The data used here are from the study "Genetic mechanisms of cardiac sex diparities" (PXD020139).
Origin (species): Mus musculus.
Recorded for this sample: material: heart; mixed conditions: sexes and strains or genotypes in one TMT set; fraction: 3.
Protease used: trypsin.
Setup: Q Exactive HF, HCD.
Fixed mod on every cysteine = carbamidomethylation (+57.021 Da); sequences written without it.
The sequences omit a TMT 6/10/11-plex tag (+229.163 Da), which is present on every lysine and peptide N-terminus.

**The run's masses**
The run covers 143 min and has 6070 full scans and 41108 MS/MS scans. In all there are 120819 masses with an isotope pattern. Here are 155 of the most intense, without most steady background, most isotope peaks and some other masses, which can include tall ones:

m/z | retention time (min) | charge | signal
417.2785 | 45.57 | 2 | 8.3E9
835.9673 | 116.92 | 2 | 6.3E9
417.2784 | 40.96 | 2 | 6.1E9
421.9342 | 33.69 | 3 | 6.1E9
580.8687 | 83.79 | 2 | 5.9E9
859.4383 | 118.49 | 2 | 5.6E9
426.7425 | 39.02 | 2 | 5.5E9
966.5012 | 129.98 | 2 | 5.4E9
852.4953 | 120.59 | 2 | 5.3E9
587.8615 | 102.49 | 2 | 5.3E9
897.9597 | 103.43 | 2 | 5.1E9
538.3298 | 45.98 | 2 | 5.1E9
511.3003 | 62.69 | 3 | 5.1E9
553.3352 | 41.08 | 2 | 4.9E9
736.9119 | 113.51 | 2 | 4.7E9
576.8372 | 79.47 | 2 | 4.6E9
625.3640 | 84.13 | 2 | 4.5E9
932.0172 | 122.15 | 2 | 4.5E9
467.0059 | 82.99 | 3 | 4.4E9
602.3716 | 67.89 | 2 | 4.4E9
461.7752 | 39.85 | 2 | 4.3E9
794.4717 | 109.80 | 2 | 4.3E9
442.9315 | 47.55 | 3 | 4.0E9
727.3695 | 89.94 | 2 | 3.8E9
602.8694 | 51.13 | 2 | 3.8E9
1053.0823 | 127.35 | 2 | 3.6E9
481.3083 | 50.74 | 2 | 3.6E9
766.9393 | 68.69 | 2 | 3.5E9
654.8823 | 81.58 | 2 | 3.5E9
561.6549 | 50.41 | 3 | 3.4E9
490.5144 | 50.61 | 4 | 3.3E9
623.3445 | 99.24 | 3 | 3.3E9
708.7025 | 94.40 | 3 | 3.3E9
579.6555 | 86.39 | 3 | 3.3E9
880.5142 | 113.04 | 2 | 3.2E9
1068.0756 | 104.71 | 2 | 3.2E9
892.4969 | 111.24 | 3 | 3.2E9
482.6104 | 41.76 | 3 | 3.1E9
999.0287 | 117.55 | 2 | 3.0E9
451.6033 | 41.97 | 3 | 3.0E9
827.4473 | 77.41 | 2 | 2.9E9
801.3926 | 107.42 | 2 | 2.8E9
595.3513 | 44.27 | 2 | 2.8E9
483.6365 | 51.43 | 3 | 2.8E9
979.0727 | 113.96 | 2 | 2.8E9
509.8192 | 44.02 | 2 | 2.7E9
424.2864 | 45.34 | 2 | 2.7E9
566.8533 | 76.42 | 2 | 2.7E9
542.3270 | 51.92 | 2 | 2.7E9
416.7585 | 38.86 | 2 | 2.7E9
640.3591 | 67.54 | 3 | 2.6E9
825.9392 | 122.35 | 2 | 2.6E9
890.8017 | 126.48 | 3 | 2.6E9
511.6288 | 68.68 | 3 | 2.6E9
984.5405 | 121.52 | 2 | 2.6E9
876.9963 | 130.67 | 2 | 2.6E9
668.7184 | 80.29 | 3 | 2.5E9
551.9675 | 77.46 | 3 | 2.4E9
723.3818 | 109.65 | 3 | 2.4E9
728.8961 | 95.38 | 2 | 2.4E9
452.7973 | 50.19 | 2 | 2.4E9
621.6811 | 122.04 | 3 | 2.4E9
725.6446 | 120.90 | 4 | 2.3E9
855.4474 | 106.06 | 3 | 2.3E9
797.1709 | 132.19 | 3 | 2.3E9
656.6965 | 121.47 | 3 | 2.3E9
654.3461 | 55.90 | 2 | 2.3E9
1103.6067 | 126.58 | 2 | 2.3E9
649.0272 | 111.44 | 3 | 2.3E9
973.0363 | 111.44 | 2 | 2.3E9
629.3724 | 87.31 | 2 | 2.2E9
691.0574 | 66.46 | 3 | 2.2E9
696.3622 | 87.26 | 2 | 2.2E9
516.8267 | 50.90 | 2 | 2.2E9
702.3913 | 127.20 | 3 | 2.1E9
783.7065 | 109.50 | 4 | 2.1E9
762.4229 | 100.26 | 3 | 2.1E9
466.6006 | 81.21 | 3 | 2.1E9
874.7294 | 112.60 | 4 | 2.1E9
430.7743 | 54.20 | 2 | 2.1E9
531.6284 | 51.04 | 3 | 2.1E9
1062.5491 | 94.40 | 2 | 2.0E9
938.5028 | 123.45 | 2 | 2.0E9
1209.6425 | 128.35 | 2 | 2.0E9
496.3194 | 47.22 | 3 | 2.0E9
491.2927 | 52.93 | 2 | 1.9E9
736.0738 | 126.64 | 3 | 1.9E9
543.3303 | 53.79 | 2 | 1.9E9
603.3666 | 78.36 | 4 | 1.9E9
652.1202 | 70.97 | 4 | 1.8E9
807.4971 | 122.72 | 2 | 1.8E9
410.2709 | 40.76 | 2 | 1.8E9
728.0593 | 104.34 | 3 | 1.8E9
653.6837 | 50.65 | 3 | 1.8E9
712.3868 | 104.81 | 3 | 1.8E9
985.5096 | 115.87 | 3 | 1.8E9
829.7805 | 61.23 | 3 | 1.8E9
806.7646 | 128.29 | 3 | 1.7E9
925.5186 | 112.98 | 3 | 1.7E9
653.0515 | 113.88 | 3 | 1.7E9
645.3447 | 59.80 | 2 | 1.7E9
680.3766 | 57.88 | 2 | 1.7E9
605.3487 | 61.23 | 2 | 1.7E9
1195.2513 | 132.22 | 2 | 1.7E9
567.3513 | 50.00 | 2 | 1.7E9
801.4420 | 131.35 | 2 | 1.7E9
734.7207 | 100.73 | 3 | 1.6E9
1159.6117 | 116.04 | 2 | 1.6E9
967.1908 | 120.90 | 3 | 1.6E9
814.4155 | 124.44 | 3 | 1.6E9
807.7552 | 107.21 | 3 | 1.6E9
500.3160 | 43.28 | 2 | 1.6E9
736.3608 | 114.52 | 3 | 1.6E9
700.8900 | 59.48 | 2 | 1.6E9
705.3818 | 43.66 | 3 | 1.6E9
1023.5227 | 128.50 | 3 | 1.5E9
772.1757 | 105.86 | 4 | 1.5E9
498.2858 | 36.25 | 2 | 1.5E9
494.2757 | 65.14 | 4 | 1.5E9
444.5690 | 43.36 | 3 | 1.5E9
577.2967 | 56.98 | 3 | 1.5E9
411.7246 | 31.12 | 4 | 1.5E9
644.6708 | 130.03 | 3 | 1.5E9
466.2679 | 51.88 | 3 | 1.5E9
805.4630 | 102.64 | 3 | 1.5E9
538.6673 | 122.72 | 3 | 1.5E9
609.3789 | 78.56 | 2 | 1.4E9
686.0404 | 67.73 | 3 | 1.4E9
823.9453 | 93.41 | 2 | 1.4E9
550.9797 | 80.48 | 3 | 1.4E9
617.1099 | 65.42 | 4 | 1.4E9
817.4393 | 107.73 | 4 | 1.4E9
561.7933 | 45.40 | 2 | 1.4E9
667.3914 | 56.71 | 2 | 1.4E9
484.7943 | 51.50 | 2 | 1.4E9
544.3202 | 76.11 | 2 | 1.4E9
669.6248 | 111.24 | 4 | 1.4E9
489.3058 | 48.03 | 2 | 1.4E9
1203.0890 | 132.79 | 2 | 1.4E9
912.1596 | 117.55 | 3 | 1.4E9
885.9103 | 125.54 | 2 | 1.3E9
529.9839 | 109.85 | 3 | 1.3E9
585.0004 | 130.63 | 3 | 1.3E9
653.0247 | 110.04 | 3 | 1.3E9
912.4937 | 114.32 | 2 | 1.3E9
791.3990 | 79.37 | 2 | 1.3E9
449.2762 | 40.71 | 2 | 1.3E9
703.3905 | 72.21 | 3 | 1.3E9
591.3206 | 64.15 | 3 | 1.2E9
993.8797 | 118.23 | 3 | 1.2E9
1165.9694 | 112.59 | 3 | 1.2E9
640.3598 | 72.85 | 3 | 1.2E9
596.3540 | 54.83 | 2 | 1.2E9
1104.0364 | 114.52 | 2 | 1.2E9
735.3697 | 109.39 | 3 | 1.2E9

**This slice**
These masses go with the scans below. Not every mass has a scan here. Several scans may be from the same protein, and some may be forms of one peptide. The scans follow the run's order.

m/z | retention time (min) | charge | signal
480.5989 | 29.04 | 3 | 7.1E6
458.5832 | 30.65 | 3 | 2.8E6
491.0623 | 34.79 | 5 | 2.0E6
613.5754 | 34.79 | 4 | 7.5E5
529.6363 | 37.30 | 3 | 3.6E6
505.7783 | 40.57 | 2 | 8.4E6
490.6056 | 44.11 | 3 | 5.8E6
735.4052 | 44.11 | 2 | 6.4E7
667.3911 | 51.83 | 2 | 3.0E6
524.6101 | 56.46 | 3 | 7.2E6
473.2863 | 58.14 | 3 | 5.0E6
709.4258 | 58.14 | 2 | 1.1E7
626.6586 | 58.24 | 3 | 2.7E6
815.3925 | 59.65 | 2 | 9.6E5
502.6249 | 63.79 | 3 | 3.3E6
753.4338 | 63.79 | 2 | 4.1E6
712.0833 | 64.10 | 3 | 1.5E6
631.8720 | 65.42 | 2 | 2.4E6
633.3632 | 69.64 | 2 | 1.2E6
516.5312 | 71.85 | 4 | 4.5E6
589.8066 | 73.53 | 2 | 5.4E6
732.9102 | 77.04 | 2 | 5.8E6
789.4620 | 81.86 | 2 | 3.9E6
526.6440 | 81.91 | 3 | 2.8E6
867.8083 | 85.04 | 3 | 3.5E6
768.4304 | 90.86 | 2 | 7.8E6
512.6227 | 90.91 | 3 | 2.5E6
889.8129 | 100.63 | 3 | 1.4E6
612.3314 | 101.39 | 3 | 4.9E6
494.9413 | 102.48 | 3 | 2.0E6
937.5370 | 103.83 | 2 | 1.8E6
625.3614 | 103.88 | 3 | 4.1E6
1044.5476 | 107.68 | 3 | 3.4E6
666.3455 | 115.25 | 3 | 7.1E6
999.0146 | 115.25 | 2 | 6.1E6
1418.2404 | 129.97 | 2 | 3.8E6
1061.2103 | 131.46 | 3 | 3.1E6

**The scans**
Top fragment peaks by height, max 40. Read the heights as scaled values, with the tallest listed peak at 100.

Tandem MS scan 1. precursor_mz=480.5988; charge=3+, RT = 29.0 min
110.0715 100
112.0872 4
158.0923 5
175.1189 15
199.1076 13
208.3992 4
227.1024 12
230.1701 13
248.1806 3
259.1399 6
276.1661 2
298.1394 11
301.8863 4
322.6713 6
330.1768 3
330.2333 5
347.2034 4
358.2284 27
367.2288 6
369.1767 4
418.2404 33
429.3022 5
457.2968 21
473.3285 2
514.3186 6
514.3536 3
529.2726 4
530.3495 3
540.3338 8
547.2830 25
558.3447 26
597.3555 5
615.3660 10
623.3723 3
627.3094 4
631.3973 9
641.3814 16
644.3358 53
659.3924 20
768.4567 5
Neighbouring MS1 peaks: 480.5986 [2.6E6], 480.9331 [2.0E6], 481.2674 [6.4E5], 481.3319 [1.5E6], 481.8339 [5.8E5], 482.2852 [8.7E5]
Match: QVTTHPEAATR - confident, 99%
Source protein: Xin actin-binding repeat-containing protein 2 (Xirp2, Q4U4S6)
Assignments:
- 110.0715: Imm-H
- 112.0872: Imm-R-NH3
- 158.0923: y1-NH3
- 175.1189: y1
- 199.1076: internal-PE-CO
- 227.1024: internal-PE
- 230.1701: whole tag
- 259.1399: y2-NH3
- 276.1661: y2
- 298.1394: internal-PEA
- 322.6713: y6²⁺
- 330.1768: y3-NH3
- 330.2333: a1
- 347.2034: y3
- 358.2284: b1
- 369.1767: internal-PEAA
- 418.2404: y4
- 429.3022: a2
- 457.2968: b2
- 529.2726: y5-H2O
- 530.3495: a3
- 540.3338: b3-H2O
- 547.2830: y5
- 558.3447: b3
- 627.3094: y6-NH3
- 631.3973: a4
- 641.3814: b4-H2O
- 644.3358: y6
- 659.3924: b4

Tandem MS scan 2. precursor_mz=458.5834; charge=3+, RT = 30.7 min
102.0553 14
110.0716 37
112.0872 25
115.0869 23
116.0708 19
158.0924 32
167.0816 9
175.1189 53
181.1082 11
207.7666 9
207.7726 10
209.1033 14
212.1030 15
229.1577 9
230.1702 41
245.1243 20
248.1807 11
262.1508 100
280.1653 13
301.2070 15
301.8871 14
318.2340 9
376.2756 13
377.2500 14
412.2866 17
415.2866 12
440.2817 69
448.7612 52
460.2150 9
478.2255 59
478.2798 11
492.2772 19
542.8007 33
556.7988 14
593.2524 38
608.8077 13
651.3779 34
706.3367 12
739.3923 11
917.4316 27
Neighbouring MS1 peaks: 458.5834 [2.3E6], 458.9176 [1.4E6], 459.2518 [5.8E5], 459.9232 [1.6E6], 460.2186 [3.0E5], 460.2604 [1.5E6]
Match: ARPNLDSESR - confident, 99%
Source protein: Xin actin-binding repeat-containing protein 2 (Xirp2, Q4U4S6)
Assignments:
- 102.0553: Imm-E
- 112.0872: Imm-R-NH3
- 158.0924: y1-NH3
- 175.1189: y1
- 212.1030: internal-PN
- 229.1577: b2²⁺
- 230.1702: whole tag
- 245.1243: y2-NH3
- 262.1508: y2
- 301.2070: b1
- 440.2817: b2-NH3
- 448.7612: b6²⁺
- 460.2150: y4-H2O
- 478.2255: y4
- 492.2772: b7²⁺
- 556.7988: b8²⁺
- 593.2524: y5
- 651.3779: b4-NH3
- 706.3367: y6
- 917.4316: y8

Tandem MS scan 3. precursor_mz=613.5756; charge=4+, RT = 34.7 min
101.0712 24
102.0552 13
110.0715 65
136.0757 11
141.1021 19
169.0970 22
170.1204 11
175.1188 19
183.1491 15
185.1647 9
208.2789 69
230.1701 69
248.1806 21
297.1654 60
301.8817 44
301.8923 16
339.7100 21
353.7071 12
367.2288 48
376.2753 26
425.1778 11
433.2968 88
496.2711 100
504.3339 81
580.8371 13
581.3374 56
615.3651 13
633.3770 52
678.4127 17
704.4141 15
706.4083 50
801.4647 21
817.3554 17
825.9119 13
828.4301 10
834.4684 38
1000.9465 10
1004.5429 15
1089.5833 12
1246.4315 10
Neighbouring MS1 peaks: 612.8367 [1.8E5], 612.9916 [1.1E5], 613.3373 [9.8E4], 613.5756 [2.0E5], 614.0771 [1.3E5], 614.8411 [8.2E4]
Match: HEPLQPSAHHSAEPAEAGK - confident, 99%
Source protein: Methyl-CpG-binding protein 2 (Mecp2, Q9Z2D6)
Assignments:
- 101.0712: Imm-Q
- 102.0552: Imm-E
- 110.0715: Imm-H
- 141.1021: internal-PA-CO
- 169.0970: internal-PA
- 230.1701: whole tag
- 297.1654: b3²⁺
- 353.7071: b4²⁺
- 367.2288: b1
- 376.2753: y1
- 425.1778: internal-HSAE
- 433.2968: y2
- 496.2711: b2
- 504.3339: y3
- 615.3651: y4-H2O
- 633.3770: y4
- 678.4127: a4
- 704.4141: y5
- 706.4083: b4
- 801.4647: y6
- 825.9119: b13²⁺
- 834.4684: b5
- 1089.5833: b8

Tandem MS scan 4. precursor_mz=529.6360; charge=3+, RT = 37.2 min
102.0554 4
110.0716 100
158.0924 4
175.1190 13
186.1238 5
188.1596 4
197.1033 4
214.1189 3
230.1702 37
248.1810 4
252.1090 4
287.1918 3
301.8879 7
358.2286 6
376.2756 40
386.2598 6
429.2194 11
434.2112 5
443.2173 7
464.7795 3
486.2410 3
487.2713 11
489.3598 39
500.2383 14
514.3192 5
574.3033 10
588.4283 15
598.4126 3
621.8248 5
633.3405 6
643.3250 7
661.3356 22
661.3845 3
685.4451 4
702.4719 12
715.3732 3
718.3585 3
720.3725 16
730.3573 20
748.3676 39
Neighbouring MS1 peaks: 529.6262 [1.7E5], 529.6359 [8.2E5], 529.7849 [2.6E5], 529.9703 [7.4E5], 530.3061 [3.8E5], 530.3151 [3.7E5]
Match: QESSSHNVIK - confident, 99%
Source protein: Xin actin-binding repeat-containing protein 2 (Xirp2, Q4U4S6)
Assignments:
- 102.0554: Imm-E
- 110.0716: Imm-H
- 186.1238: internal-NV-CO
- 214.1189: internal-NV
- 230.1702: whole tag
- 252.1090: internal-HN
- 358.2286: b1
- 376.2756: y1
- 434.2112: b6-H2O²⁺
- 443.2173: b6²⁺
- 487.2713: b2
- 489.3598: y2
- 500.2383: b7²⁺
- 574.3033: b3
- 588.4283: y3
- 633.3405: a4
- 643.3250: b4-H2O
- 661.3356: b4
- 685.4451: y4-NH3
- 702.4719: y4
- 720.3725: a5
- 730.3573: b5-H2O
- 748.3676: b5

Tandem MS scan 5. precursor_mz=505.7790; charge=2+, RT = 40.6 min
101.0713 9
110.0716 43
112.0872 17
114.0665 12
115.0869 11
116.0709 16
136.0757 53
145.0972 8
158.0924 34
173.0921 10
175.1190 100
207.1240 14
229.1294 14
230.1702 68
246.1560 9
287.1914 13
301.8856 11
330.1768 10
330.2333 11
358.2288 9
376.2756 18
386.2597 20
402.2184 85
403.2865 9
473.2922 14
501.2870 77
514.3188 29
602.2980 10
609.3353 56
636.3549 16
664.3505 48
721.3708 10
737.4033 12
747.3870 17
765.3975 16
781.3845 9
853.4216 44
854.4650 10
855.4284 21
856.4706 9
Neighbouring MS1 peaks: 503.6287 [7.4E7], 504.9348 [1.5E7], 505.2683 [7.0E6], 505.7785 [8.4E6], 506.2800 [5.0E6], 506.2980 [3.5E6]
Match: GDVYTAR - confident, 99%
Source protein: Xin actin-binding repeat-containing protein 2 (Xirp2, Q4U4S6)
Assignments:
- 112.0872: Imm-R-NH3
- 136.0757: Imm-Y
- 145.0972: internal-TA-CO
- 158.0924: y1-NH3
- 173.0921: internal-TA
- 175.1190: y1
- 229.1294: y2-NH3
- 230.1702: whole tag
- 246.1560: y2
- 287.1914: b1
- 330.1768: y3-NH3
- 402.2184: b2
- 473.2922: a3
- 501.2870: b3
- 609.3353: y5
- 636.3549: a4
- 664.3505: b4
- 737.4033: a5
- 747.3870: b5-H2O
- 765.3975: b5

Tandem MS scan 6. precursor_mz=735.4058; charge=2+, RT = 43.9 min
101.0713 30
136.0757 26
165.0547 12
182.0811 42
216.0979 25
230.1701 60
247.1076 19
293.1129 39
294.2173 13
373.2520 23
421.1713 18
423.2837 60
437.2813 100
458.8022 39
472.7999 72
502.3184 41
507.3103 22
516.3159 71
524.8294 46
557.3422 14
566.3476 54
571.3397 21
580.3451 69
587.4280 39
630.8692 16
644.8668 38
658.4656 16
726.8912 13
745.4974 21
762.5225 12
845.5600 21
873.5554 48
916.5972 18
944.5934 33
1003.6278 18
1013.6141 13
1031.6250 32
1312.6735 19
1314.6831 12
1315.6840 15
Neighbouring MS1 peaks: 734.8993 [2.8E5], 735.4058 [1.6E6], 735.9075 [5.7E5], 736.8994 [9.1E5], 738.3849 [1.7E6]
Match: KASQASQEY - confident, 99%
Source protein: Histone H2AX (H2ax, P27661)
Assignments:
- 101.0713: Imm-Q
- 136.0757: Imm-Y
- 182.0811: y1
- 216.0979: internal-SQ
- 230.1701: whole tag
- 293.1129: y2-H2O
- 421.1713: y3-H2O
- 437.2813: b4²⁺
- 472.7999: b5²⁺
- 507.3103: b6-H2O²⁺
- 516.3159: b6²⁺
- 571.3397: b7-H2O²⁺
- 580.3451: b7²⁺
- 587.4280: b1
- 644.8668: b8²⁺
- 658.4656: b2
- 726.8912: prec-NH3²⁺
- 745.4974: b3
- 845.5600: a4
- 873.5554: b4
- 916.5972: a5
- 944.5934: b5
- 1003.6278: a6
- 1013.6141: b6-H2O
- 1031.6250: b6

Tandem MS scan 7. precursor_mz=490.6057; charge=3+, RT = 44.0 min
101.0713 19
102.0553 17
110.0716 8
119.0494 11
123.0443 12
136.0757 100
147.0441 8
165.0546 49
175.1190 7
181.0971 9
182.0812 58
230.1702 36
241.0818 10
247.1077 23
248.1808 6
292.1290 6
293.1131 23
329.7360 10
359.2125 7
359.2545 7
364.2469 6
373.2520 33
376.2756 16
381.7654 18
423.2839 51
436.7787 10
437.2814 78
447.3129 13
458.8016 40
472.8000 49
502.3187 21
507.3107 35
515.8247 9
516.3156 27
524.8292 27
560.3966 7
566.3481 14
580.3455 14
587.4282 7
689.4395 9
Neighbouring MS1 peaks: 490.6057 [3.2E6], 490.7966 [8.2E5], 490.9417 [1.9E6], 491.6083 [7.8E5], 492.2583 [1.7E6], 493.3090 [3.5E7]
Same neutral mass as scan 6, in a different charge state and at about the same time. Shared peaks include scan 6's b1, b4²⁺, b5²⁺, b6²⁺, b7²⁺ and y1.
Match: KASQASQEY - confident, 99%
Source protein: Histone H2AX (H2ax, P27661)
Assignments:
- 101.0713: Imm-Q
- 102.0553: Imm-E
- 136.0757: Imm-Y
- 182.0812: y1
- 230.1702: whole tag
- 293.1131: y2-H2O
- 329.7360: b2²⁺
- 364.2469: b3-H2O²⁺
- 373.2520: b3²⁺
- 437.2814: b4²⁺
- 472.8000: b5²⁺
- 507.3107: b6-H2O²⁺
- 516.3156: b6²⁺
- 580.3455: b7²⁺
- 587.4282: b1

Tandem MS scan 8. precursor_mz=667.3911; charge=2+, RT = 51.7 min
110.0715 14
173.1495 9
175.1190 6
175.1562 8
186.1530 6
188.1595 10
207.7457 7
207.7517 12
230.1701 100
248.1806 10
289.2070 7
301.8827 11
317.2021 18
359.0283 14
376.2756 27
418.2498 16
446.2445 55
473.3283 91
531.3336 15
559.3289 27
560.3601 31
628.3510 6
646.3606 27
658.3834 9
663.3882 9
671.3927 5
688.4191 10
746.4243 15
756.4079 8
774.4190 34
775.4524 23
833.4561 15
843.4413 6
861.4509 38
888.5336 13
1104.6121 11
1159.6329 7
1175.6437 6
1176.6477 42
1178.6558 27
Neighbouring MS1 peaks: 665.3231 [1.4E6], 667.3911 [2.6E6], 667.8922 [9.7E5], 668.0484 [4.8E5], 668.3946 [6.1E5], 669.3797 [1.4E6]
Match: SELSQSPK - confident, 99%
Source protein: Xin actin-binding repeat-containing protein 2 (Xirp2, Q4U4S6)
Assignments:
- 230.1701: whole tag
- 289.2070: a1
- 317.2021: b1
- 376.2756: y1
- 418.2498: a2
- 446.2445: b2
- 473.3283: y2
- 531.3336: a3
- 559.3289: b3
- 560.3601: y3
- 628.3510: b4-H2O
- 646.3606: b4
- 658.3834: prec-H2O²⁺
- 671.3927: y4-NH3
- 688.4191: y4
- 746.4243: a5
- 756.4079: b5-H2O
- 774.4190: b5
- 775.4524: y5
- 833.4561: a6
- 843.4413: b6-H2O
- 861.4509: b6
- 888.5336: y6

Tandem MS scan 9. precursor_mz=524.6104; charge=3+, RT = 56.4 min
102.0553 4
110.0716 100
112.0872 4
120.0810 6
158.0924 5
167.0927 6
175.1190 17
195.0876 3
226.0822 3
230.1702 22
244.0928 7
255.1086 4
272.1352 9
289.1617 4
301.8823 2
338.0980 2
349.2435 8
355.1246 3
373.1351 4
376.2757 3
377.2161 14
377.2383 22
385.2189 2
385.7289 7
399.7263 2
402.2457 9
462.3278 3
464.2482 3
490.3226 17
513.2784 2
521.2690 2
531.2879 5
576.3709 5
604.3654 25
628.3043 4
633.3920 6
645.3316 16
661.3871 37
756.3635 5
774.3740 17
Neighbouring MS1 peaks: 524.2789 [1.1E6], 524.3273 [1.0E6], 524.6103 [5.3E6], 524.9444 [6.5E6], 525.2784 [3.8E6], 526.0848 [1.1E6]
Match: FLNGHENEINR - confident, 99%
Source protein: Xin actin-binding repeat-containing protein 2 (Xirp2, Q4U4S6)
Assignments:
- 102.0553: Imm-E
- 110.0716: Imm-H
- 112.0872: Imm-R-NH3
- 120.0810: Imm-F
- 158.0924: y1-NH3
- 167.0927: internal-GH-CO
- 175.1190: y1
- 195.0876: internal-GH
- 226.0822: internal-EN-H2O
- 230.1702: whole tag
- 244.0928: internal-EN
- 272.1352: y2-NH3
- 289.1617: y2
- 349.2435: a1
- 355.1246: internal-ENE-H2O
- 373.1351: internal-ENE
- 377.2383: b1
- 385.2189: y3-NH3
- 399.7263: b5²⁺
- 402.2457: y3
- 462.3278: a2
- 464.2482: b6²⁺
- 490.3226: b2
- 513.2784: y4-H2O
- 521.2690: b7²⁺
- 531.2879: y4
- 576.3709: a3
- 604.3654: b3
- 628.3043: y5-NH3
- 633.3920: a4
- 645.3316: y5
- 661.3871: b4
- 756.3635: y6-H2O
- 774.3740: y6

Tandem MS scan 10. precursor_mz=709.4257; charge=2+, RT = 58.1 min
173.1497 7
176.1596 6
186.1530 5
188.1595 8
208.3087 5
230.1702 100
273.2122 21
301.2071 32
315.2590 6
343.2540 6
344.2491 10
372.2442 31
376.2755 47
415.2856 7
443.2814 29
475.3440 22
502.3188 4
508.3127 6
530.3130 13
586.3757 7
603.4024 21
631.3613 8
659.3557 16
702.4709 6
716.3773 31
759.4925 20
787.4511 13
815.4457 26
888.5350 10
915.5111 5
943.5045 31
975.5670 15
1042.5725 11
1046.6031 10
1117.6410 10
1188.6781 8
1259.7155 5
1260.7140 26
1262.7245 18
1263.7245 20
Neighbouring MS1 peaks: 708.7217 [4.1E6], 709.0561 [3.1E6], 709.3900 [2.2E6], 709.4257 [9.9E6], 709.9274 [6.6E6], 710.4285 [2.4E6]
Match: AAASEGVQVK - confident, 99%
Source protein: Methyl-CpG-binding protein 2 (Mecp2, Q9Z2D6)
Assignments:
- 230.1702: whole tag
- 273.2122: a1
- 301.2071: b1
- 344.2491: a2
- 372.2442: b2
- 376.2755: y1
- 415.2856: a3
- 443.2814: b3
- 475.3440: y2
- 502.3188: a4
- 530.3130: b4
- 586.3757: y3-NH3
- 603.4024: y3
- 631.3613: a5
- 659.3557: b5
- 702.4709: y4
- 716.3773: b6
- 759.4925: y5
- 787.4511: a7
- 815.4457: b7
- 888.5350: y6
- 915.5111: a8
- 943.5045: b8
- 975.5670: y7
- 1042.5725: b9
- 1046.6031: y8
- 1117.6410: y9

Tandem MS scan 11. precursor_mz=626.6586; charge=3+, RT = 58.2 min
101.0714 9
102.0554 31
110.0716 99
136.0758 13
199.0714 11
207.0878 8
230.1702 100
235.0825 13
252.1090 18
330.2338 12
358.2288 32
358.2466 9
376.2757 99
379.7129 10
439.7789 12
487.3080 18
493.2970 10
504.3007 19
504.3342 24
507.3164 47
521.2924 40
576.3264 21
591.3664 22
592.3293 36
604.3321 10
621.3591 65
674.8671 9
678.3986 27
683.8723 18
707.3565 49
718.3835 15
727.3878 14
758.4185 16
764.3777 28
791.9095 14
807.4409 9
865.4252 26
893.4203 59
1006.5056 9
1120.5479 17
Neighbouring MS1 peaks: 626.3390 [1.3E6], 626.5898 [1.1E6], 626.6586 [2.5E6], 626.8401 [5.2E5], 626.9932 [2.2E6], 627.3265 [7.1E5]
Match: GAYAN[Deamidated]GEINHNMK - confident, 99%
Source protein: Xin actin-binding repeat-containing protein 2 (Xirp2, Q4U4S6)
Assignments:
- 102.0554: Imm-E
- 110.0716: Imm-H
- 136.0758: Imm-Y
- 230.1702: whole tag
- 252.1090: internal-NH
- 330.2338: a2
- 358.2288: b2
- 376.2757: y1
- 379.7129: y4²⁺
- 493.2970: a3
- 507.3164: y2
- 521.2924: b3
- 592.3293: b4
- 604.3321: y3-NH3
- 621.3591: y3
- 707.3565: b5
- 758.4185: y4
- 764.3777: b6
- 865.4252: a7
- 893.4203: b7
- 1006.5056: b8
- 1120.5479: b9

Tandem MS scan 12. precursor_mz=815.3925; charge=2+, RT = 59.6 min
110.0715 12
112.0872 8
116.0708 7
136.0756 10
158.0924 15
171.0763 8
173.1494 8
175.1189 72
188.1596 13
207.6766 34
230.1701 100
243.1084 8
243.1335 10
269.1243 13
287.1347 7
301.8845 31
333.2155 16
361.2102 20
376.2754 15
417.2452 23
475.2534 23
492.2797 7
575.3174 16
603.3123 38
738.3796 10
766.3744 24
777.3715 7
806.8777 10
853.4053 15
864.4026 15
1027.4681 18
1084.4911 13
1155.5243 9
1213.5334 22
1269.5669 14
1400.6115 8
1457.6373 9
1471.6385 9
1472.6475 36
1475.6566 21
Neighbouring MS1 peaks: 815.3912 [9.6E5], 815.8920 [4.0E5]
Match: MNQYSSSGELER - confident, 99%
Source protein: Xin actin-binding repeat-containing protein 2 (Xirp2, Q4U4S6)
Assignments:
- 112.0872: Imm-R-NH3
- 136.0756: Imm-Y
- 158.0924: y1-NH3
- 175.1189: y1
- 230.1701: whole tag
- 243.1084: internal-NQ
- 243.1335: internal-EL
- 287.1347: y2-NH3
- 333.2155: a1
- 361.2102: b1
- 417.2452: y3
- 475.2534: b2
- 575.3174: a3
- 603.3123: b3
- 738.3796: a4
- 766.3744: b4
- 777.3715: y7
- 806.8777: prec-NH3²⁺
- 853.4053: b5
- 864.4026: y8
- 1027.4681: b7
- 1084.4911: b8
- 1155.5243: y10
- 1213.5334: b9
- 1269.5669: y11

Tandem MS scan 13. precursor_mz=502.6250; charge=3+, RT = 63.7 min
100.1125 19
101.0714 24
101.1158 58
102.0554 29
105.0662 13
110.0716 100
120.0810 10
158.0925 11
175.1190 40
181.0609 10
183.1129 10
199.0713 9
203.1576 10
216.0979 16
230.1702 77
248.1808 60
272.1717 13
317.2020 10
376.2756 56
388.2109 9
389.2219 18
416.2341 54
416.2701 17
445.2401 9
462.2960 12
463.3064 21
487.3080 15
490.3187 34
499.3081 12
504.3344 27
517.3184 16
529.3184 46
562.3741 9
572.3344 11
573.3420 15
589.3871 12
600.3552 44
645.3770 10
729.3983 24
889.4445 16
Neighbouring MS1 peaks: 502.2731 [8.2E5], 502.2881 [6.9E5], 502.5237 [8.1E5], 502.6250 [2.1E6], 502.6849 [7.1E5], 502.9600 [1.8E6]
Match: SVTQEDIQK - confident, 99%
Source protein: Xin actin-binding repeat-containing protein 2 (Xirp2, Q4U4S6)
Assignments:
- 101.0714: Imm-Q
- 102.0554: Imm-E
- 230.1702: whole tag
- 317.2020: b1
- 376.2756: y1
- 416.2701: b2
- 487.3080: y2-NH3
- 499.3081: b3-H2O
- 504.3344: y2
- 517.3184: b3
- 645.3770: b4
- 889.4445: b6

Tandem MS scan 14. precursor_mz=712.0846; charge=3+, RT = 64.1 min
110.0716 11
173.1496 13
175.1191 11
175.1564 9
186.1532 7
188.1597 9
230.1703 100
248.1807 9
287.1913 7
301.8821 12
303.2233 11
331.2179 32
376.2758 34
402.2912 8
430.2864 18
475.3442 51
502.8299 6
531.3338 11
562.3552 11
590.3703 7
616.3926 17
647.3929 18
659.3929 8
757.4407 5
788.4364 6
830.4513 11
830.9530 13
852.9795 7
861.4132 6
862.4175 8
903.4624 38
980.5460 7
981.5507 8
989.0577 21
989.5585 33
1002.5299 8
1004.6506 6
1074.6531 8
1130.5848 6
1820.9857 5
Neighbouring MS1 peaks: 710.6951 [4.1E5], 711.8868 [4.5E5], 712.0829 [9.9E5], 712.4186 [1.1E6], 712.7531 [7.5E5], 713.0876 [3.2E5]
Match: TVTQEDVQKGDVK - confident, 99%
Source protein: Xin actin-binding repeat-containing protein 2 (Xirp2, Q4U4S6)
Assignments:
- 230.1703: whole tag
- 303.2233: a1
- 331.2179: b1
- 376.2758: y1
- 402.2912: a2
- 430.2864: b2
- 475.3442: y2
- 502.8299: y5²⁺
- 531.3338: b3
- 590.3703: y3
- 616.3926: y7²⁺
- 647.3929: y4
- 659.3929: b4
- 788.4364: b5
- 830.4513: b11²⁺
- 830.9530: b11²⁺ isotope
- 852.9795: y11²⁺
- 903.4624: b6
- 1002.5299: b7
- 1004.6506: y5
- 1130.5848: b8

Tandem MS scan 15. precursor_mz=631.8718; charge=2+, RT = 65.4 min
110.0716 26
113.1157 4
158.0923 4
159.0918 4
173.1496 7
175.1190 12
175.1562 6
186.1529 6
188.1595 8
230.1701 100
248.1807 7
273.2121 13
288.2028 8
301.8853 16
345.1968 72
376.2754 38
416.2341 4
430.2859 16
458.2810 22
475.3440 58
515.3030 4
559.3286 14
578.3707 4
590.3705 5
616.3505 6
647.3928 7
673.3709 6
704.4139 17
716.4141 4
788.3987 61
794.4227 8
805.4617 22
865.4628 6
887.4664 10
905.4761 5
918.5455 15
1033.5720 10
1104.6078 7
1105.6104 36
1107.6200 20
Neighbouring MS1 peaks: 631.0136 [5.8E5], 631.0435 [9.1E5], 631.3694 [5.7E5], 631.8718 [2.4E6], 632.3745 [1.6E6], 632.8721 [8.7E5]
Match: DITGGDVK - confident, 99%
Source protein: Xin actin-binding repeat-containing protein 2 (Xirp2, Q4U4S6)
Assignments:
- 230.1701: whole tag
- 345.1968: b1
- 376.2754: y1
- 430.2859: a2
- 458.2810: b2
- 475.3440: y2
- 559.3286: b3
- 590.3705: y3
- 616.3505: b4
- 647.3928: y4
- 673.3709: b5
- 704.4139: y5
- 788.3987: b6
- 805.4617: y6
- 887.4664: b7
- 918.5455: y7

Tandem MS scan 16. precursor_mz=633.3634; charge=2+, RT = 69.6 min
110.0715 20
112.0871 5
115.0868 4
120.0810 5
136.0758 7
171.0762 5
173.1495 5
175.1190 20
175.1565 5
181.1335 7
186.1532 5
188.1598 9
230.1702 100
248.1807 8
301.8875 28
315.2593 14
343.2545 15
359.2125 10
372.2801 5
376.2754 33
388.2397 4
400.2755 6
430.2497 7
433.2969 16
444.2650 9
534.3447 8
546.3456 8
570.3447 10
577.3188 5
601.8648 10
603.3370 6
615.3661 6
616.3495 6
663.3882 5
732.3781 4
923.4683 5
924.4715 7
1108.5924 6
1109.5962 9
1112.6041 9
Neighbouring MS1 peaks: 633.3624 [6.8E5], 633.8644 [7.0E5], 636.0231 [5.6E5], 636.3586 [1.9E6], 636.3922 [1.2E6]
Match: IMEETGK - confident, 98%
Source protein: Proliferation-associated protein 2G4 (Pa2g4, P50580)
Assignments:
- 230.1702: whole tag
- 315.2593: a1
- 343.2545: b1
- 376.2754: y1
- 433.2969: y2
- 534.3447: y3
- 603.3370: b3
- 663.3882: y4
- 732.3781: b4
- 923.4683: y6

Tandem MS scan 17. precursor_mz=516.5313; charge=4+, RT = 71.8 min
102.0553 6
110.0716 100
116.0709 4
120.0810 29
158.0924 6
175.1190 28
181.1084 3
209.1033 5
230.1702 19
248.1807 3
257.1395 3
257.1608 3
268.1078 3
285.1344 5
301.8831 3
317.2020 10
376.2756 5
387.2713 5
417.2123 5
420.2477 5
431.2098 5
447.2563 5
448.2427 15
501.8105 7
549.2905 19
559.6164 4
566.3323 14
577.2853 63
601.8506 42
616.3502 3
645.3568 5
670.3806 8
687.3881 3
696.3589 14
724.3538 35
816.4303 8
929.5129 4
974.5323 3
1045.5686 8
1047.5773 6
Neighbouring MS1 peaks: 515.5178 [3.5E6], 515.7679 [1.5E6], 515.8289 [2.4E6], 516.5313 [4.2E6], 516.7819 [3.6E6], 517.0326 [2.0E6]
Match: SMEFHAEKEEIVR - confident, 99%
Source protein: Xin actin-binding repeat-containing protein 2 (Xirp2, Q4U4S6)
Assignments:
- 102.0553: Imm-E
- 110.0716: Imm-H
- 120.0810: Imm-F
- 158.0924: y1-NH3
- 175.1190: y1
- 181.1084: internal-HA-CO
- 209.1033: internal-HA
- 230.1702: whole tag
- 257.1395: internal-FH-CO
- 257.1608: y2-NH3
- 285.1344: internal-FH
- 317.2020: b1
- 387.2713: y3
- 420.2477: a2
- 431.2098: b5²⁺
- 447.2563: y9³⁺
- 448.2427: b2
- 501.8105: y6²⁺
- 549.2905: a3
- 559.6164: b10³⁺
- 566.3323: y7²⁺
- 577.2853: b3
- 601.8506: y8²⁺
- 616.3502: internal-EKE
- 645.3568: y5
- 670.3806: y9²⁺
- 687.3881: internal-AEKE
- 696.3589: a4
- 724.3538: b4

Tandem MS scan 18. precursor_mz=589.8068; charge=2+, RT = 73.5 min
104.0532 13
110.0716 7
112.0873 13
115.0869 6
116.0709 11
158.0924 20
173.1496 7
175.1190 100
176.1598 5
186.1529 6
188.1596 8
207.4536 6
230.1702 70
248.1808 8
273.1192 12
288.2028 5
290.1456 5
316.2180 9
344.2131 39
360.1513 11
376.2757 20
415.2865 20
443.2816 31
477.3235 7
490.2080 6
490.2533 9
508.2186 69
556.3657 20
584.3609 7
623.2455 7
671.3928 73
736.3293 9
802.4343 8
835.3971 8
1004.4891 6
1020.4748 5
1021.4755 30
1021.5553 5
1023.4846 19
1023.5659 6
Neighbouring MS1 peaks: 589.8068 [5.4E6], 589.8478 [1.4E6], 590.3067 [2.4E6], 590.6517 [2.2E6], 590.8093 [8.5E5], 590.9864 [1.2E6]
Match: NVLDMSDR - confident, 99%
Source protein: Xin actin-binding repeat-containing protein 2 (Xirp2, Q4U4S6)
Assignments:
- 104.0532: Imm-M
- 112.0873: Imm-R-NH3
- 158.0924: y1-NH3
- 175.1190: y1
- 230.1702: whole tag
- 273.1192: y2-NH3
- 290.1456: y2
- 316.2180: a1
- 344.2131: b1
- 360.1513: y3-NH3
- 415.2865: a2
- 443.2816: b2
- 490.2080: y4-H2O
- 508.2186: y4
- 556.3657: b3
- 623.2455: y5
- 671.3928: b4
- 736.3293: y6
- 802.4343: b5
- 835.3971: y7
- 1004.4891: b7

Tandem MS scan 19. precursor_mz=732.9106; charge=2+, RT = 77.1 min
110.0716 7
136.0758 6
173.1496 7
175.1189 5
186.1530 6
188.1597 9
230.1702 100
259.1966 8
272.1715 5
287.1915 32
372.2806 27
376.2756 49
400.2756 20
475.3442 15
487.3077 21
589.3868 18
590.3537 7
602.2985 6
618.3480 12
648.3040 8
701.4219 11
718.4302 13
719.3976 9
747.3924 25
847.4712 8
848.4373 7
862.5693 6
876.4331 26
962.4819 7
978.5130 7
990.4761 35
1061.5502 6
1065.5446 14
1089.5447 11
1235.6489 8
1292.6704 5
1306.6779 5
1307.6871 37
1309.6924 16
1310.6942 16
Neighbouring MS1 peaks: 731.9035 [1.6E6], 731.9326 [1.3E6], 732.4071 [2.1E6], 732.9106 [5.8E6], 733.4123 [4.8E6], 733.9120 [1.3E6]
Match: GISMEENVK - confident, 99%
Source protein: Xin actin-binding repeat-containing protein 2 (Xirp2, Q4U4S6)
Assignments:
- 230.1702: whole tag
- 259.1966: a1
- 287.1915: b1
- 372.2806: a2
- 376.2756: y1
- 400.2756: b2
- 475.3442: y2
- 487.3077: b3
- 589.3868: y3
- 590.3537: a4
- 618.3480: b4
- 718.4302: y4
- 719.3976: a5
- 747.3924: b5
- 847.4712: y5
- 848.4373: a6
- 876.4331: b6
- 962.4819: a7
- 978.5130: y6
- 990.4761: b7
- 1061.5502: a8
- 1065.5446: y7
- 1089.5447: b8

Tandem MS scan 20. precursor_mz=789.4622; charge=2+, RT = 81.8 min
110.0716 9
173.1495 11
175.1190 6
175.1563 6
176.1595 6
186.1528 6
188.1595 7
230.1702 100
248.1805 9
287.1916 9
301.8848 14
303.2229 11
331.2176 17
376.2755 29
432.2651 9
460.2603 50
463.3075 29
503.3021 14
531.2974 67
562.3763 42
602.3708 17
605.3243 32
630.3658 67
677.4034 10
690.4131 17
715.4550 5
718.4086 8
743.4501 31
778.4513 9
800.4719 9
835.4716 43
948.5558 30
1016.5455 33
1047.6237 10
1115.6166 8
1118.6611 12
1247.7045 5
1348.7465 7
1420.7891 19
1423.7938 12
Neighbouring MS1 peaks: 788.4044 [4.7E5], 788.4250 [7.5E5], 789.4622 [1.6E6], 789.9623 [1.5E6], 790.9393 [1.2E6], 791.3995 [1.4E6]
Match: TEAVIGTDVSK - confident, 99%
Source protein: Xin actin-binding repeat-containing protein 2 (Xirp2, Q4U4S6)
Assignments:
- 230.1702: whole tag
- 303.2229: a1
- 331.2176: b1
- 376.2755: y1
- 432.2651: a2
- 460.2603: b2
- 463.3075: y2
- 503.3021: a3
- 531.2974: b3
- 562.3763: y3
- 602.3708: a4
- 630.3658: b4
- 677.4034: y4
- 715.4550: a5
- 743.4501: b5
- 778.4513: y5
- 800.4719: b6
- 835.4716: y6
- 948.5558: y7
- 1016.5455: b8
- 1047.6237: y8
- 1115.6166: b9
- 1118.6611: y9
- 1247.7045: y10

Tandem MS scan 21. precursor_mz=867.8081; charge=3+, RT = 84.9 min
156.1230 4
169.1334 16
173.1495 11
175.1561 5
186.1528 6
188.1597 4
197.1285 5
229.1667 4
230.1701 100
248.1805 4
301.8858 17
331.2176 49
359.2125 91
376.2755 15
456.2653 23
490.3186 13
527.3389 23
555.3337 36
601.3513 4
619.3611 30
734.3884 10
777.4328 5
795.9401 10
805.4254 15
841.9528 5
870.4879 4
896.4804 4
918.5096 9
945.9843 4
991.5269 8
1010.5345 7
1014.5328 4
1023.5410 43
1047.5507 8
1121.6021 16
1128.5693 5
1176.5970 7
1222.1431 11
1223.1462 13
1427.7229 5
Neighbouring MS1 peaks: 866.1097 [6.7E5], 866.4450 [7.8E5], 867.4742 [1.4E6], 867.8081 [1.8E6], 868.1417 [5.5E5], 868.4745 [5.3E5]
Match: unidentified

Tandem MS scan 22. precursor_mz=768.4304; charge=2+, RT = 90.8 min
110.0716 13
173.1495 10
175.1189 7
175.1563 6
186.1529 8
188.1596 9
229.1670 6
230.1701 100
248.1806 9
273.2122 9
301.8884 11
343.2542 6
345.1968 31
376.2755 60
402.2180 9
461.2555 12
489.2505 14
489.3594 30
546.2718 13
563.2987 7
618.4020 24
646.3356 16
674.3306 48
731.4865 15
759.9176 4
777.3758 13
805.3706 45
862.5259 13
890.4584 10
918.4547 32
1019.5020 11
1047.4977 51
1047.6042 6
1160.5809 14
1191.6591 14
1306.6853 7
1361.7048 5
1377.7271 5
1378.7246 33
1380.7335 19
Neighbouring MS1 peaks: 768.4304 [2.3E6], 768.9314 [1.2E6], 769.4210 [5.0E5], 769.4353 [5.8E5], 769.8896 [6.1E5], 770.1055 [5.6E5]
Match: DGSGQMLEIK - confident, 99%
Source protein: Xin actin-binding repeat-containing protein 2 (Xirp2, Q4U4S6)
Assignments:
- 230.1701: whole tag
- 345.1968: b1
- 376.2755: y1
- 402.2180: b2
- 461.2555: a3
- 489.2505: b3
- 489.3594: y2
- 546.2718: b4
- 618.4020: y3
- 646.3356: a5
- 674.3306: b5
- 731.4865: y4
- 759.9176: prec-NH3²⁺
- 777.3758: a6
- 805.3706: b6
- 862.5259: y5
- 890.4584: a7
- 918.4547: b7
- 1019.5020: a8
- 1047.4977: b8
- 1047.6042: y7
- 1160.5809: b9
- 1191.6591: y9

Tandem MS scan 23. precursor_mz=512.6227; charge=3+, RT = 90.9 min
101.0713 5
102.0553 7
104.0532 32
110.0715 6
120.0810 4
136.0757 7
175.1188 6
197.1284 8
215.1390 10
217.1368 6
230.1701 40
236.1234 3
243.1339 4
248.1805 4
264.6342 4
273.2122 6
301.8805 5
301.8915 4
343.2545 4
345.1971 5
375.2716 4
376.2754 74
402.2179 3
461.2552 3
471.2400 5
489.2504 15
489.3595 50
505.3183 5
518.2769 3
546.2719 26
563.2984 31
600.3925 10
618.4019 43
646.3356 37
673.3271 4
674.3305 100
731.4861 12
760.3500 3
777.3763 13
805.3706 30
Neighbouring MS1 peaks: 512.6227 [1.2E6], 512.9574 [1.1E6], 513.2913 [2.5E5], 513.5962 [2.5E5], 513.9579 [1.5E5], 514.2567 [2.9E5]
Same neutral mass as scan 22, at another charge and at about the same time. The peaks in common include that scan's b3, b4, b5, b6, y1, y2, y3 and y4.
Match: DGSGQMLEIK - confident, 99%
Source protein: Xin actin-binding repeat-containing protein 2 (Xirp2, Q4U4S6)
Assignments:
- 101.0713: Imm-Q
- 102.0553: Imm-E
- 104.0532: Imm-M
- 215.1390: internal-LE-CO
- 230.1701: whole tag
- 243.1339: internal-LE
- 345.1971: b1
- 376.2754: y1
- 402.2179: b2
- 461.2552: a3
- 471.2400: b3-H2O
- 489.2504: b3
- 489.3595: y2
- 518.2769: a4
- 546.2719: b4
- 600.3925: y3-H2O
- 618.4019: y3
- 646.3356: a5
- 674.3305: b5
- 731.4861: y4
- 777.3763: a6
- 805.3706: b6

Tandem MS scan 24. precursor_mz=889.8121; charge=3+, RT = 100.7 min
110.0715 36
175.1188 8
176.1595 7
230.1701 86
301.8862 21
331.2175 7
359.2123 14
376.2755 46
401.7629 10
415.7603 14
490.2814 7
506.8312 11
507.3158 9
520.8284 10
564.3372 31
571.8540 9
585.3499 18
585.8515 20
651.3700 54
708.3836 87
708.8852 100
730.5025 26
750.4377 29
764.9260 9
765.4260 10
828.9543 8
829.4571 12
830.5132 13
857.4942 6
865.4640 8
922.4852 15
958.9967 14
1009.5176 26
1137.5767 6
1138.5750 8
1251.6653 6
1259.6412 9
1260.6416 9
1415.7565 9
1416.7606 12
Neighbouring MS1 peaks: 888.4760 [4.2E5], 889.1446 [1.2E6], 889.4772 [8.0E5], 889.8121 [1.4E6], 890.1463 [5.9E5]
Match: ENKPLEMDIQSGDVSGMK selected as M+2 - confident, 99%
Source protein: Xin actin-binding repeat-containing protein 2 (Xirp2, Q4U4S6)
Assignments:
- 230.1701: whole tag
- 331.2175: a1
- 359.2123: b1
- 376.2755: y1
- 415.7603: b3²⁺
- 507.3158: y2
- 520.8284: b5²⁺
- 564.3372: y3
- 585.3499: b6²⁺
- 585.8515: b6²⁺ isotope
- 651.3700: y4
- 708.3836: b8²⁺
- 708.8852: b8²⁺ isotope
- 750.4377: y5
- 764.9260: b9²⁺
- 765.4260: b9²⁺ isotope
- 828.9543: b10²⁺
- 829.4571: b10²⁺ isotope
- 830.5132: b3
- 865.4640: y6
- 922.4852: y7
- 1009.5176: y8
- 1137.5767: y9
- 1138.5750: y9 isotope
- 1415.7565: b8
- 1416.7606: b8 isotope

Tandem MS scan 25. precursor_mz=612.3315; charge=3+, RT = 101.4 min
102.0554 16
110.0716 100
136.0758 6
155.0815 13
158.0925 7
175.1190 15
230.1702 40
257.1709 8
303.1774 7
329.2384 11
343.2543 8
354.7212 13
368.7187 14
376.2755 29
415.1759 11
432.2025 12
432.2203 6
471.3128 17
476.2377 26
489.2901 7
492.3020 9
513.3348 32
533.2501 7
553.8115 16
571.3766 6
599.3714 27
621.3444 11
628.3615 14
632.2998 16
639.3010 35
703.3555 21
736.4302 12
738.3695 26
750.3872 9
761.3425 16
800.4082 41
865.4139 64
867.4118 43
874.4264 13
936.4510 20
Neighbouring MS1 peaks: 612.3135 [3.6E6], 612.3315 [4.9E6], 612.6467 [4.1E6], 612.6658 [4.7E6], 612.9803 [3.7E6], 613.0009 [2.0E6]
Match: MDYVEINIDHK - confident, 99%
Source protein: Vigilin (Hdlbp, Q8VDJ3)
Assignments:
- 102.0554: Imm-E
- 110.0716: Imm-H
- 136.0758: Imm-Y
- 230.1702: whole tag
- 257.1709: y2²⁺
- 376.2755: y1
- 476.2377: b2
- 513.3348: y2
- 628.3615: y3
- 639.3010: b3
- 738.3695: b4
- 867.4118: b5
Likely interfering peptide: LQQHIQELESHLEAEEGAR, 4+, precursor 612.32. Ions: y1 175.1190, y3 303.1774, y4 432.2203, b2 471.3128, b3 599.3714, y6 632.2998, b4 736.4302, y7 761.3425, y8 874.4264

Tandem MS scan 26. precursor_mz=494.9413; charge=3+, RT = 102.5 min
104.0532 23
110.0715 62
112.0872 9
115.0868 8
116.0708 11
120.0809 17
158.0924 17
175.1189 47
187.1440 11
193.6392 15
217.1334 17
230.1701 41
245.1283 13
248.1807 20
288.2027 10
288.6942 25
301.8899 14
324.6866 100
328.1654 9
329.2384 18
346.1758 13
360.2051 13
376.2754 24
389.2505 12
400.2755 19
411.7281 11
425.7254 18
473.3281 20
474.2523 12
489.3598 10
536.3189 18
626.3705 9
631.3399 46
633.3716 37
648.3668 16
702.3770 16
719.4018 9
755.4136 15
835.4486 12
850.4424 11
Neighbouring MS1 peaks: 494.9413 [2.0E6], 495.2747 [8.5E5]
Match: RFDAMPFTLR - confident, 99%
Source protein: Proliferation-associated protein 2G4 (Pa2g4, P50580)
Assignments:
- 104.0532: Imm-M
- 112.0872: Imm-R-NH3
- 120.0809: Imm-F
- 158.0924: y1-NH3
- 175.1189: y1
- 193.6392: b1²⁺
- 217.1334: internal-PF-CO
- 230.1701: whole tag
- 245.1283: internal-PF
- 288.2027: y2
- 324.6866: b3²⁺
- 328.1654: internal-PFT-H2O
- 346.1758: internal-PFT
- 360.2051: b4²⁺
- 389.2505: y3
- 425.7254: b5²⁺
- 474.2523: b6²⁺
- 536.3189: y4
- 631.3399: b3-NH3
- 633.3716: y5
- 648.3668: b3
- 702.3770: b4-NH3
- 719.4018: b4
- 835.4486: y7
- 850.4424: b5

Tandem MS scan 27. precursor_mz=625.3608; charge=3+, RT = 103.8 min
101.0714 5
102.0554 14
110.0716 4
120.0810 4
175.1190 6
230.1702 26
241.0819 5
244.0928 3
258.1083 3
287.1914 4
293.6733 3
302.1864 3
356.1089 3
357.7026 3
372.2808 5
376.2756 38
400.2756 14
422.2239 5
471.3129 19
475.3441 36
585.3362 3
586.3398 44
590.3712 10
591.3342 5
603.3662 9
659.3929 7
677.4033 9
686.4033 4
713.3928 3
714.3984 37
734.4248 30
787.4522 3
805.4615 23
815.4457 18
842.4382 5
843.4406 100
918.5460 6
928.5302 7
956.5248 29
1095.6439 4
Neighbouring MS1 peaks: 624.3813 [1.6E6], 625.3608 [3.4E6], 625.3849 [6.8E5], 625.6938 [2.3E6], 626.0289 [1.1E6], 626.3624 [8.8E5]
Match: GIADQELIAGSDVK - confident, 99%
Source protein: Xin actin-binding repeat-containing protein 2 (Xirp2, Q4U4S6)
Assignments:
- 101.0714: Imm-Q
- 102.0554: Imm-E
- 230.1702: whole tag
- 244.0928: internal-DQ
- 258.1083: internal-QE
- 287.1914: b1
- 372.2808: a2
- 376.2756: y1
- 400.2756: b2
- 471.3129: b3
- 475.3441: y2
- 586.3398: b4
- 590.3712: y3
- 659.3929: y4-H2O
- 677.4033: y4
- 686.4033: a5
- 714.3984: b5
- 734.4248: y5
- 787.4522: y6-H2O
- 805.4615: y6
- 815.4457: a6
- 843.4406: b6
- 918.5460: y7
- 928.5302: a7
- 956.5248: b7

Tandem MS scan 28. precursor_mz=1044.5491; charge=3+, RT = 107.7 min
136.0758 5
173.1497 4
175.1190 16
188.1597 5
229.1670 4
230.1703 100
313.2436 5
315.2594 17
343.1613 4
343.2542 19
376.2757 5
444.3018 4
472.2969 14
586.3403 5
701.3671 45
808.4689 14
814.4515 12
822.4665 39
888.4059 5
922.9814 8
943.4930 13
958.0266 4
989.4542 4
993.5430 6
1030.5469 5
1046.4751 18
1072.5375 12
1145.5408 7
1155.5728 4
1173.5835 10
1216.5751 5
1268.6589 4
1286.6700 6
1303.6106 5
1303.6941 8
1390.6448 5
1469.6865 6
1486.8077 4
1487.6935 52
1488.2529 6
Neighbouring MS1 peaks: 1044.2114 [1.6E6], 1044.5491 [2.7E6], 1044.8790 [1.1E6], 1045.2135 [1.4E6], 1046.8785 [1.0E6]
Match: IENDIEETLKPSSAVGTSSSYTSTR selected as M+1 - confident, 99%
Source protein: Xin actin-binding repeat-containing protein 2 (Xirp2, Q4U4S6)
Assignments:
- 136.0758: Imm-Y
- 175.1190: y1
- 230.1703: whole tag
- 315.2594: a1
- 343.1613: internal-NDI
- 343.2542: b1
- 444.3018: a2
- 472.2969: b2
- 586.3403: b3
- 701.3671: b4
- 814.4515: b5
- 822.4665: b10²⁺
- 888.4059: y8
- 922.9814: y16²⁺
- 943.4930: b6
- 958.0266: b13²⁺
- 989.4542: y9
- 993.5430: b14²⁺
- 1046.4751: y10
- 1072.5375: b7
- 1145.5408: y11
- 1155.5728: b8-H2O
- 1173.5835: b8
- 1216.5751: y12
- 1268.6589: b9-H2O
- 1286.6700: b9
- 1303.6106: y13
- 1390.6448: y14
- 1469.6865: y15-H2O
- 1487.6935: y15

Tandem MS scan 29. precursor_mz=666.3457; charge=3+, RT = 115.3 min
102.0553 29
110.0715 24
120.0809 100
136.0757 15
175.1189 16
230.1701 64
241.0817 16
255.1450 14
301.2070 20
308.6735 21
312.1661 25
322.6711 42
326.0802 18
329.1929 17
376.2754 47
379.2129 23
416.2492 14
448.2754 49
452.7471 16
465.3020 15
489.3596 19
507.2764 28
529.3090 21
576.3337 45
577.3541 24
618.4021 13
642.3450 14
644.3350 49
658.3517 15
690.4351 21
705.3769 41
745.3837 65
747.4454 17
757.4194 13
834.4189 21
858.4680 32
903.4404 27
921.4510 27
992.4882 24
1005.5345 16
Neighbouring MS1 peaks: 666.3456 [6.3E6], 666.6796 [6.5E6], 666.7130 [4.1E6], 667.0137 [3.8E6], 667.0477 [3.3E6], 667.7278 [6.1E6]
Match: AFQEESAFLSETVGPR - confident, 99%
Source protein: a variant or close relative of Xin actin-binding repeat-containing protein 2 (Xirp2, Q4U4S6)
Assignments:
- 102.0553: Imm-E
- 120.0809: Imm-F
- 175.1189: y1
- 230.1701: whole tag
- 255.1450: y2-NH3
- 301.2070: b1
- 312.1661: y3-NH3
- 329.1929: y3
- 448.2754: b2
- 529.3090: y5
- 576.3337: b3
- 658.3517: y6
- 705.3769: b4
- 745.3837: y7
- 834.4189: b5
- 858.4680: y8
- 903.4404: b6-H2O
- 921.4510: b6
- 992.4882: b7
- 1005.5345: y9

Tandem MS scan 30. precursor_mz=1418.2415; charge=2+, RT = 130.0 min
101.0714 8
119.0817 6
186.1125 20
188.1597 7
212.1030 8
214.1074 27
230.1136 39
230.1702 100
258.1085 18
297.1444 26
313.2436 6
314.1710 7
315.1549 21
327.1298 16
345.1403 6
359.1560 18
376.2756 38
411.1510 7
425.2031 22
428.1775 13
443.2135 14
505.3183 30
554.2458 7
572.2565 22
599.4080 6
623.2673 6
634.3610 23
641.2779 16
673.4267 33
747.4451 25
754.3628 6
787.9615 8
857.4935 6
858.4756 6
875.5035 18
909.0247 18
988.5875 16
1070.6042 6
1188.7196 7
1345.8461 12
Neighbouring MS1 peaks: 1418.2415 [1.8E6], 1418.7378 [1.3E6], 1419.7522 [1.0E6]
Match: unidentified

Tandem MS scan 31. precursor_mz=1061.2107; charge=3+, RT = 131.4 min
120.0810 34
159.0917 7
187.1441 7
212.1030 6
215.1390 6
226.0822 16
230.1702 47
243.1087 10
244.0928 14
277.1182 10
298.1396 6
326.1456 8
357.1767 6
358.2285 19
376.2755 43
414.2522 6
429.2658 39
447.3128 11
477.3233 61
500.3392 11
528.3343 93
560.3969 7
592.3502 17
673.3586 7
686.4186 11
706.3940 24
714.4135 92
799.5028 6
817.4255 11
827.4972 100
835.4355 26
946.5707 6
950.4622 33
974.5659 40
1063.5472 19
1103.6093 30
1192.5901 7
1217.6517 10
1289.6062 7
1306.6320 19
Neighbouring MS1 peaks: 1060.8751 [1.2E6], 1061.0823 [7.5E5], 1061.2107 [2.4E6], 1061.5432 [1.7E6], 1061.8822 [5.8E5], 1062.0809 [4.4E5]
Match: QAVWLFENQTLDSINELDENDTK selected as M+1 - confident, 99%
Source protein: Xin actin-binding repeat-containing protein 2 (Xirp2, Q4U4S6)
Assignments:
- 120.0810: Imm-F
- 159.0917: Imm-W
- 187.1441: internal-TL-CO
- 215.1390: internal-TL
- 226.0822: internal-EN-H2O
- 230.1702: whole tag
- 243.1087: internal-NQ
- 244.0928: internal-EN
- 277.1182: internal-FE
- 357.1767: internal-INE
- 358.2285: b1
- 376.2755: y1
- 429.2658: b2
- 477.3233: y2
- 500.3392: a3
- 528.3343: b3
- 592.3502: y3
- 686.4186: a4
- 706.3940: y4
- 714.4135: b4
- 799.5028: a5
- 817.4255: y5-H2O
- 827.4972: b5
- 835.4355: y5
- 946.5707: a6
- 950.4622: y6
- 974.5659: b6
- 1063.5472: y7
- 1103.6093: b7
- 1192.5901: y8
- 1217.6517: b8
- 1289.6062: y9-NH3
- 1306.6320: y9

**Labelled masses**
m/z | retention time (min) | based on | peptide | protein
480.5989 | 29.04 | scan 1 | QVTTHPEAATR | Xirp2
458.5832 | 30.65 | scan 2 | ARPNLDSESR | Xirp2
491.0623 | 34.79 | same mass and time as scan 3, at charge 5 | HEPLQPSAHHSAEPAEAGK | Mecp2
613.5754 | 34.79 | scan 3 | HEPLQPSAHHSAEPAEAGK | Mecp2
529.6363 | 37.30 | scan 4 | QESSSHNVIK | Xirp2
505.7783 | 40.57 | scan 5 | GDVYTAR | Xirp2
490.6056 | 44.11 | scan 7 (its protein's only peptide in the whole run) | KASQASQEY | H2ax (rests on one peptide)
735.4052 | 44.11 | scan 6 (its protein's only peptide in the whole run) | KASQASQEY | H2ax (rests on one peptide)
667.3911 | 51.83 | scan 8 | SELSQSPK | Xirp2
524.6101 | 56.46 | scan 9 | FLNGHENEINR | Xirp2
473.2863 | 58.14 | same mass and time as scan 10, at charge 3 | AAASEGVQVK | Mecp2
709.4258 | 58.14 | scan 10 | AAASEGVQVK | Mecp2
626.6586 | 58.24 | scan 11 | GAYAN[Deamidated]GEINHNMK | Xirp2
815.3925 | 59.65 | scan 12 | MNQYSSSGELER | Xirp2
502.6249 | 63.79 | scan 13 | SVTQEDIQK | Xirp2
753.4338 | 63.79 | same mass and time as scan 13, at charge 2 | SVTQEDIQK | Xirp2
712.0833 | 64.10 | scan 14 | TVTQEDVQKGDVK | Xirp2
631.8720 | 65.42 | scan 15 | DITGGDVK | Xirp2
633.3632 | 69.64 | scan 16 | IMEETGK | Pa2g4
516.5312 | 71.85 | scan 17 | SMEFHAEKEEIVR | Xirp2
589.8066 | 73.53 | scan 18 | NVLDMSDR | Xirp2
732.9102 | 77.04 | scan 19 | GISMEENVK | Xirp2
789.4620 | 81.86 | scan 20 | TEAVIGTDVSK | Xirp2
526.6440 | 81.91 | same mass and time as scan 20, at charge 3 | TEAVIGTDVSK | Xirp2
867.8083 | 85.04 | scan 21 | unknown | -
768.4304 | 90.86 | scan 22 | DGSGQMLEIK | Xirp2
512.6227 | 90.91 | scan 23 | DGSGQMLEIK | Xirp2
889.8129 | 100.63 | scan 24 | ENKPLEMDIQSGDVSGMK selected as M+2 | Xirp2
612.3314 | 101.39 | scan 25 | MDYVEINIDHK | Hdlbp
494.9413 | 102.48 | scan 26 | RFDAMPFTLR | Pa2g4
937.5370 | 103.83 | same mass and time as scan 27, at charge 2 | GIADQELIAGSDVK | Xirp2
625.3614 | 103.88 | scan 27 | GIADQELIAGSDVK | Xirp2
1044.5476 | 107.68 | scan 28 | IENDIEETLKPSSAVGTSSSYTSTR selected as M+1 | Xirp2
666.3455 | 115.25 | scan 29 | AFQEESAFLSETVGPR | a variant or close relative of Xirp2
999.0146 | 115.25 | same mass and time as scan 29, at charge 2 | AFQEESAFLSETVGPR | a variant or close relative of Xirp2
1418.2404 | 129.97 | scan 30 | unknown | -
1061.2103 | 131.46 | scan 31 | QAVWLFENQTLDSINELDENDTK selected as M+1 | Xirp2

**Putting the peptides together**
- Scans 1, 2, 4, 5, 8, 9, 11, 12, 13, 14, 15, 17, 18, 19, 20, 22, 23, 24, 27, 28, 29 and 31: 21 peptides of Xin actin-binding repeat-containing protein 2 (Xirp2, Q4U4S6) or of its close relatives.
- Scans 3 and 10: 2 peptides of Methyl-CpG-binding protein 2 (Mecp2, Q9Z2D6). These scans cover residues 43-61 and 201-210 of its 484 residues.
- Scans 16 and 26: 2 peptides of Proliferation-associated protein 2G4 (Pa2g4, P50580). These scans cover residues 56-62 and 272-281 of its 394 residues.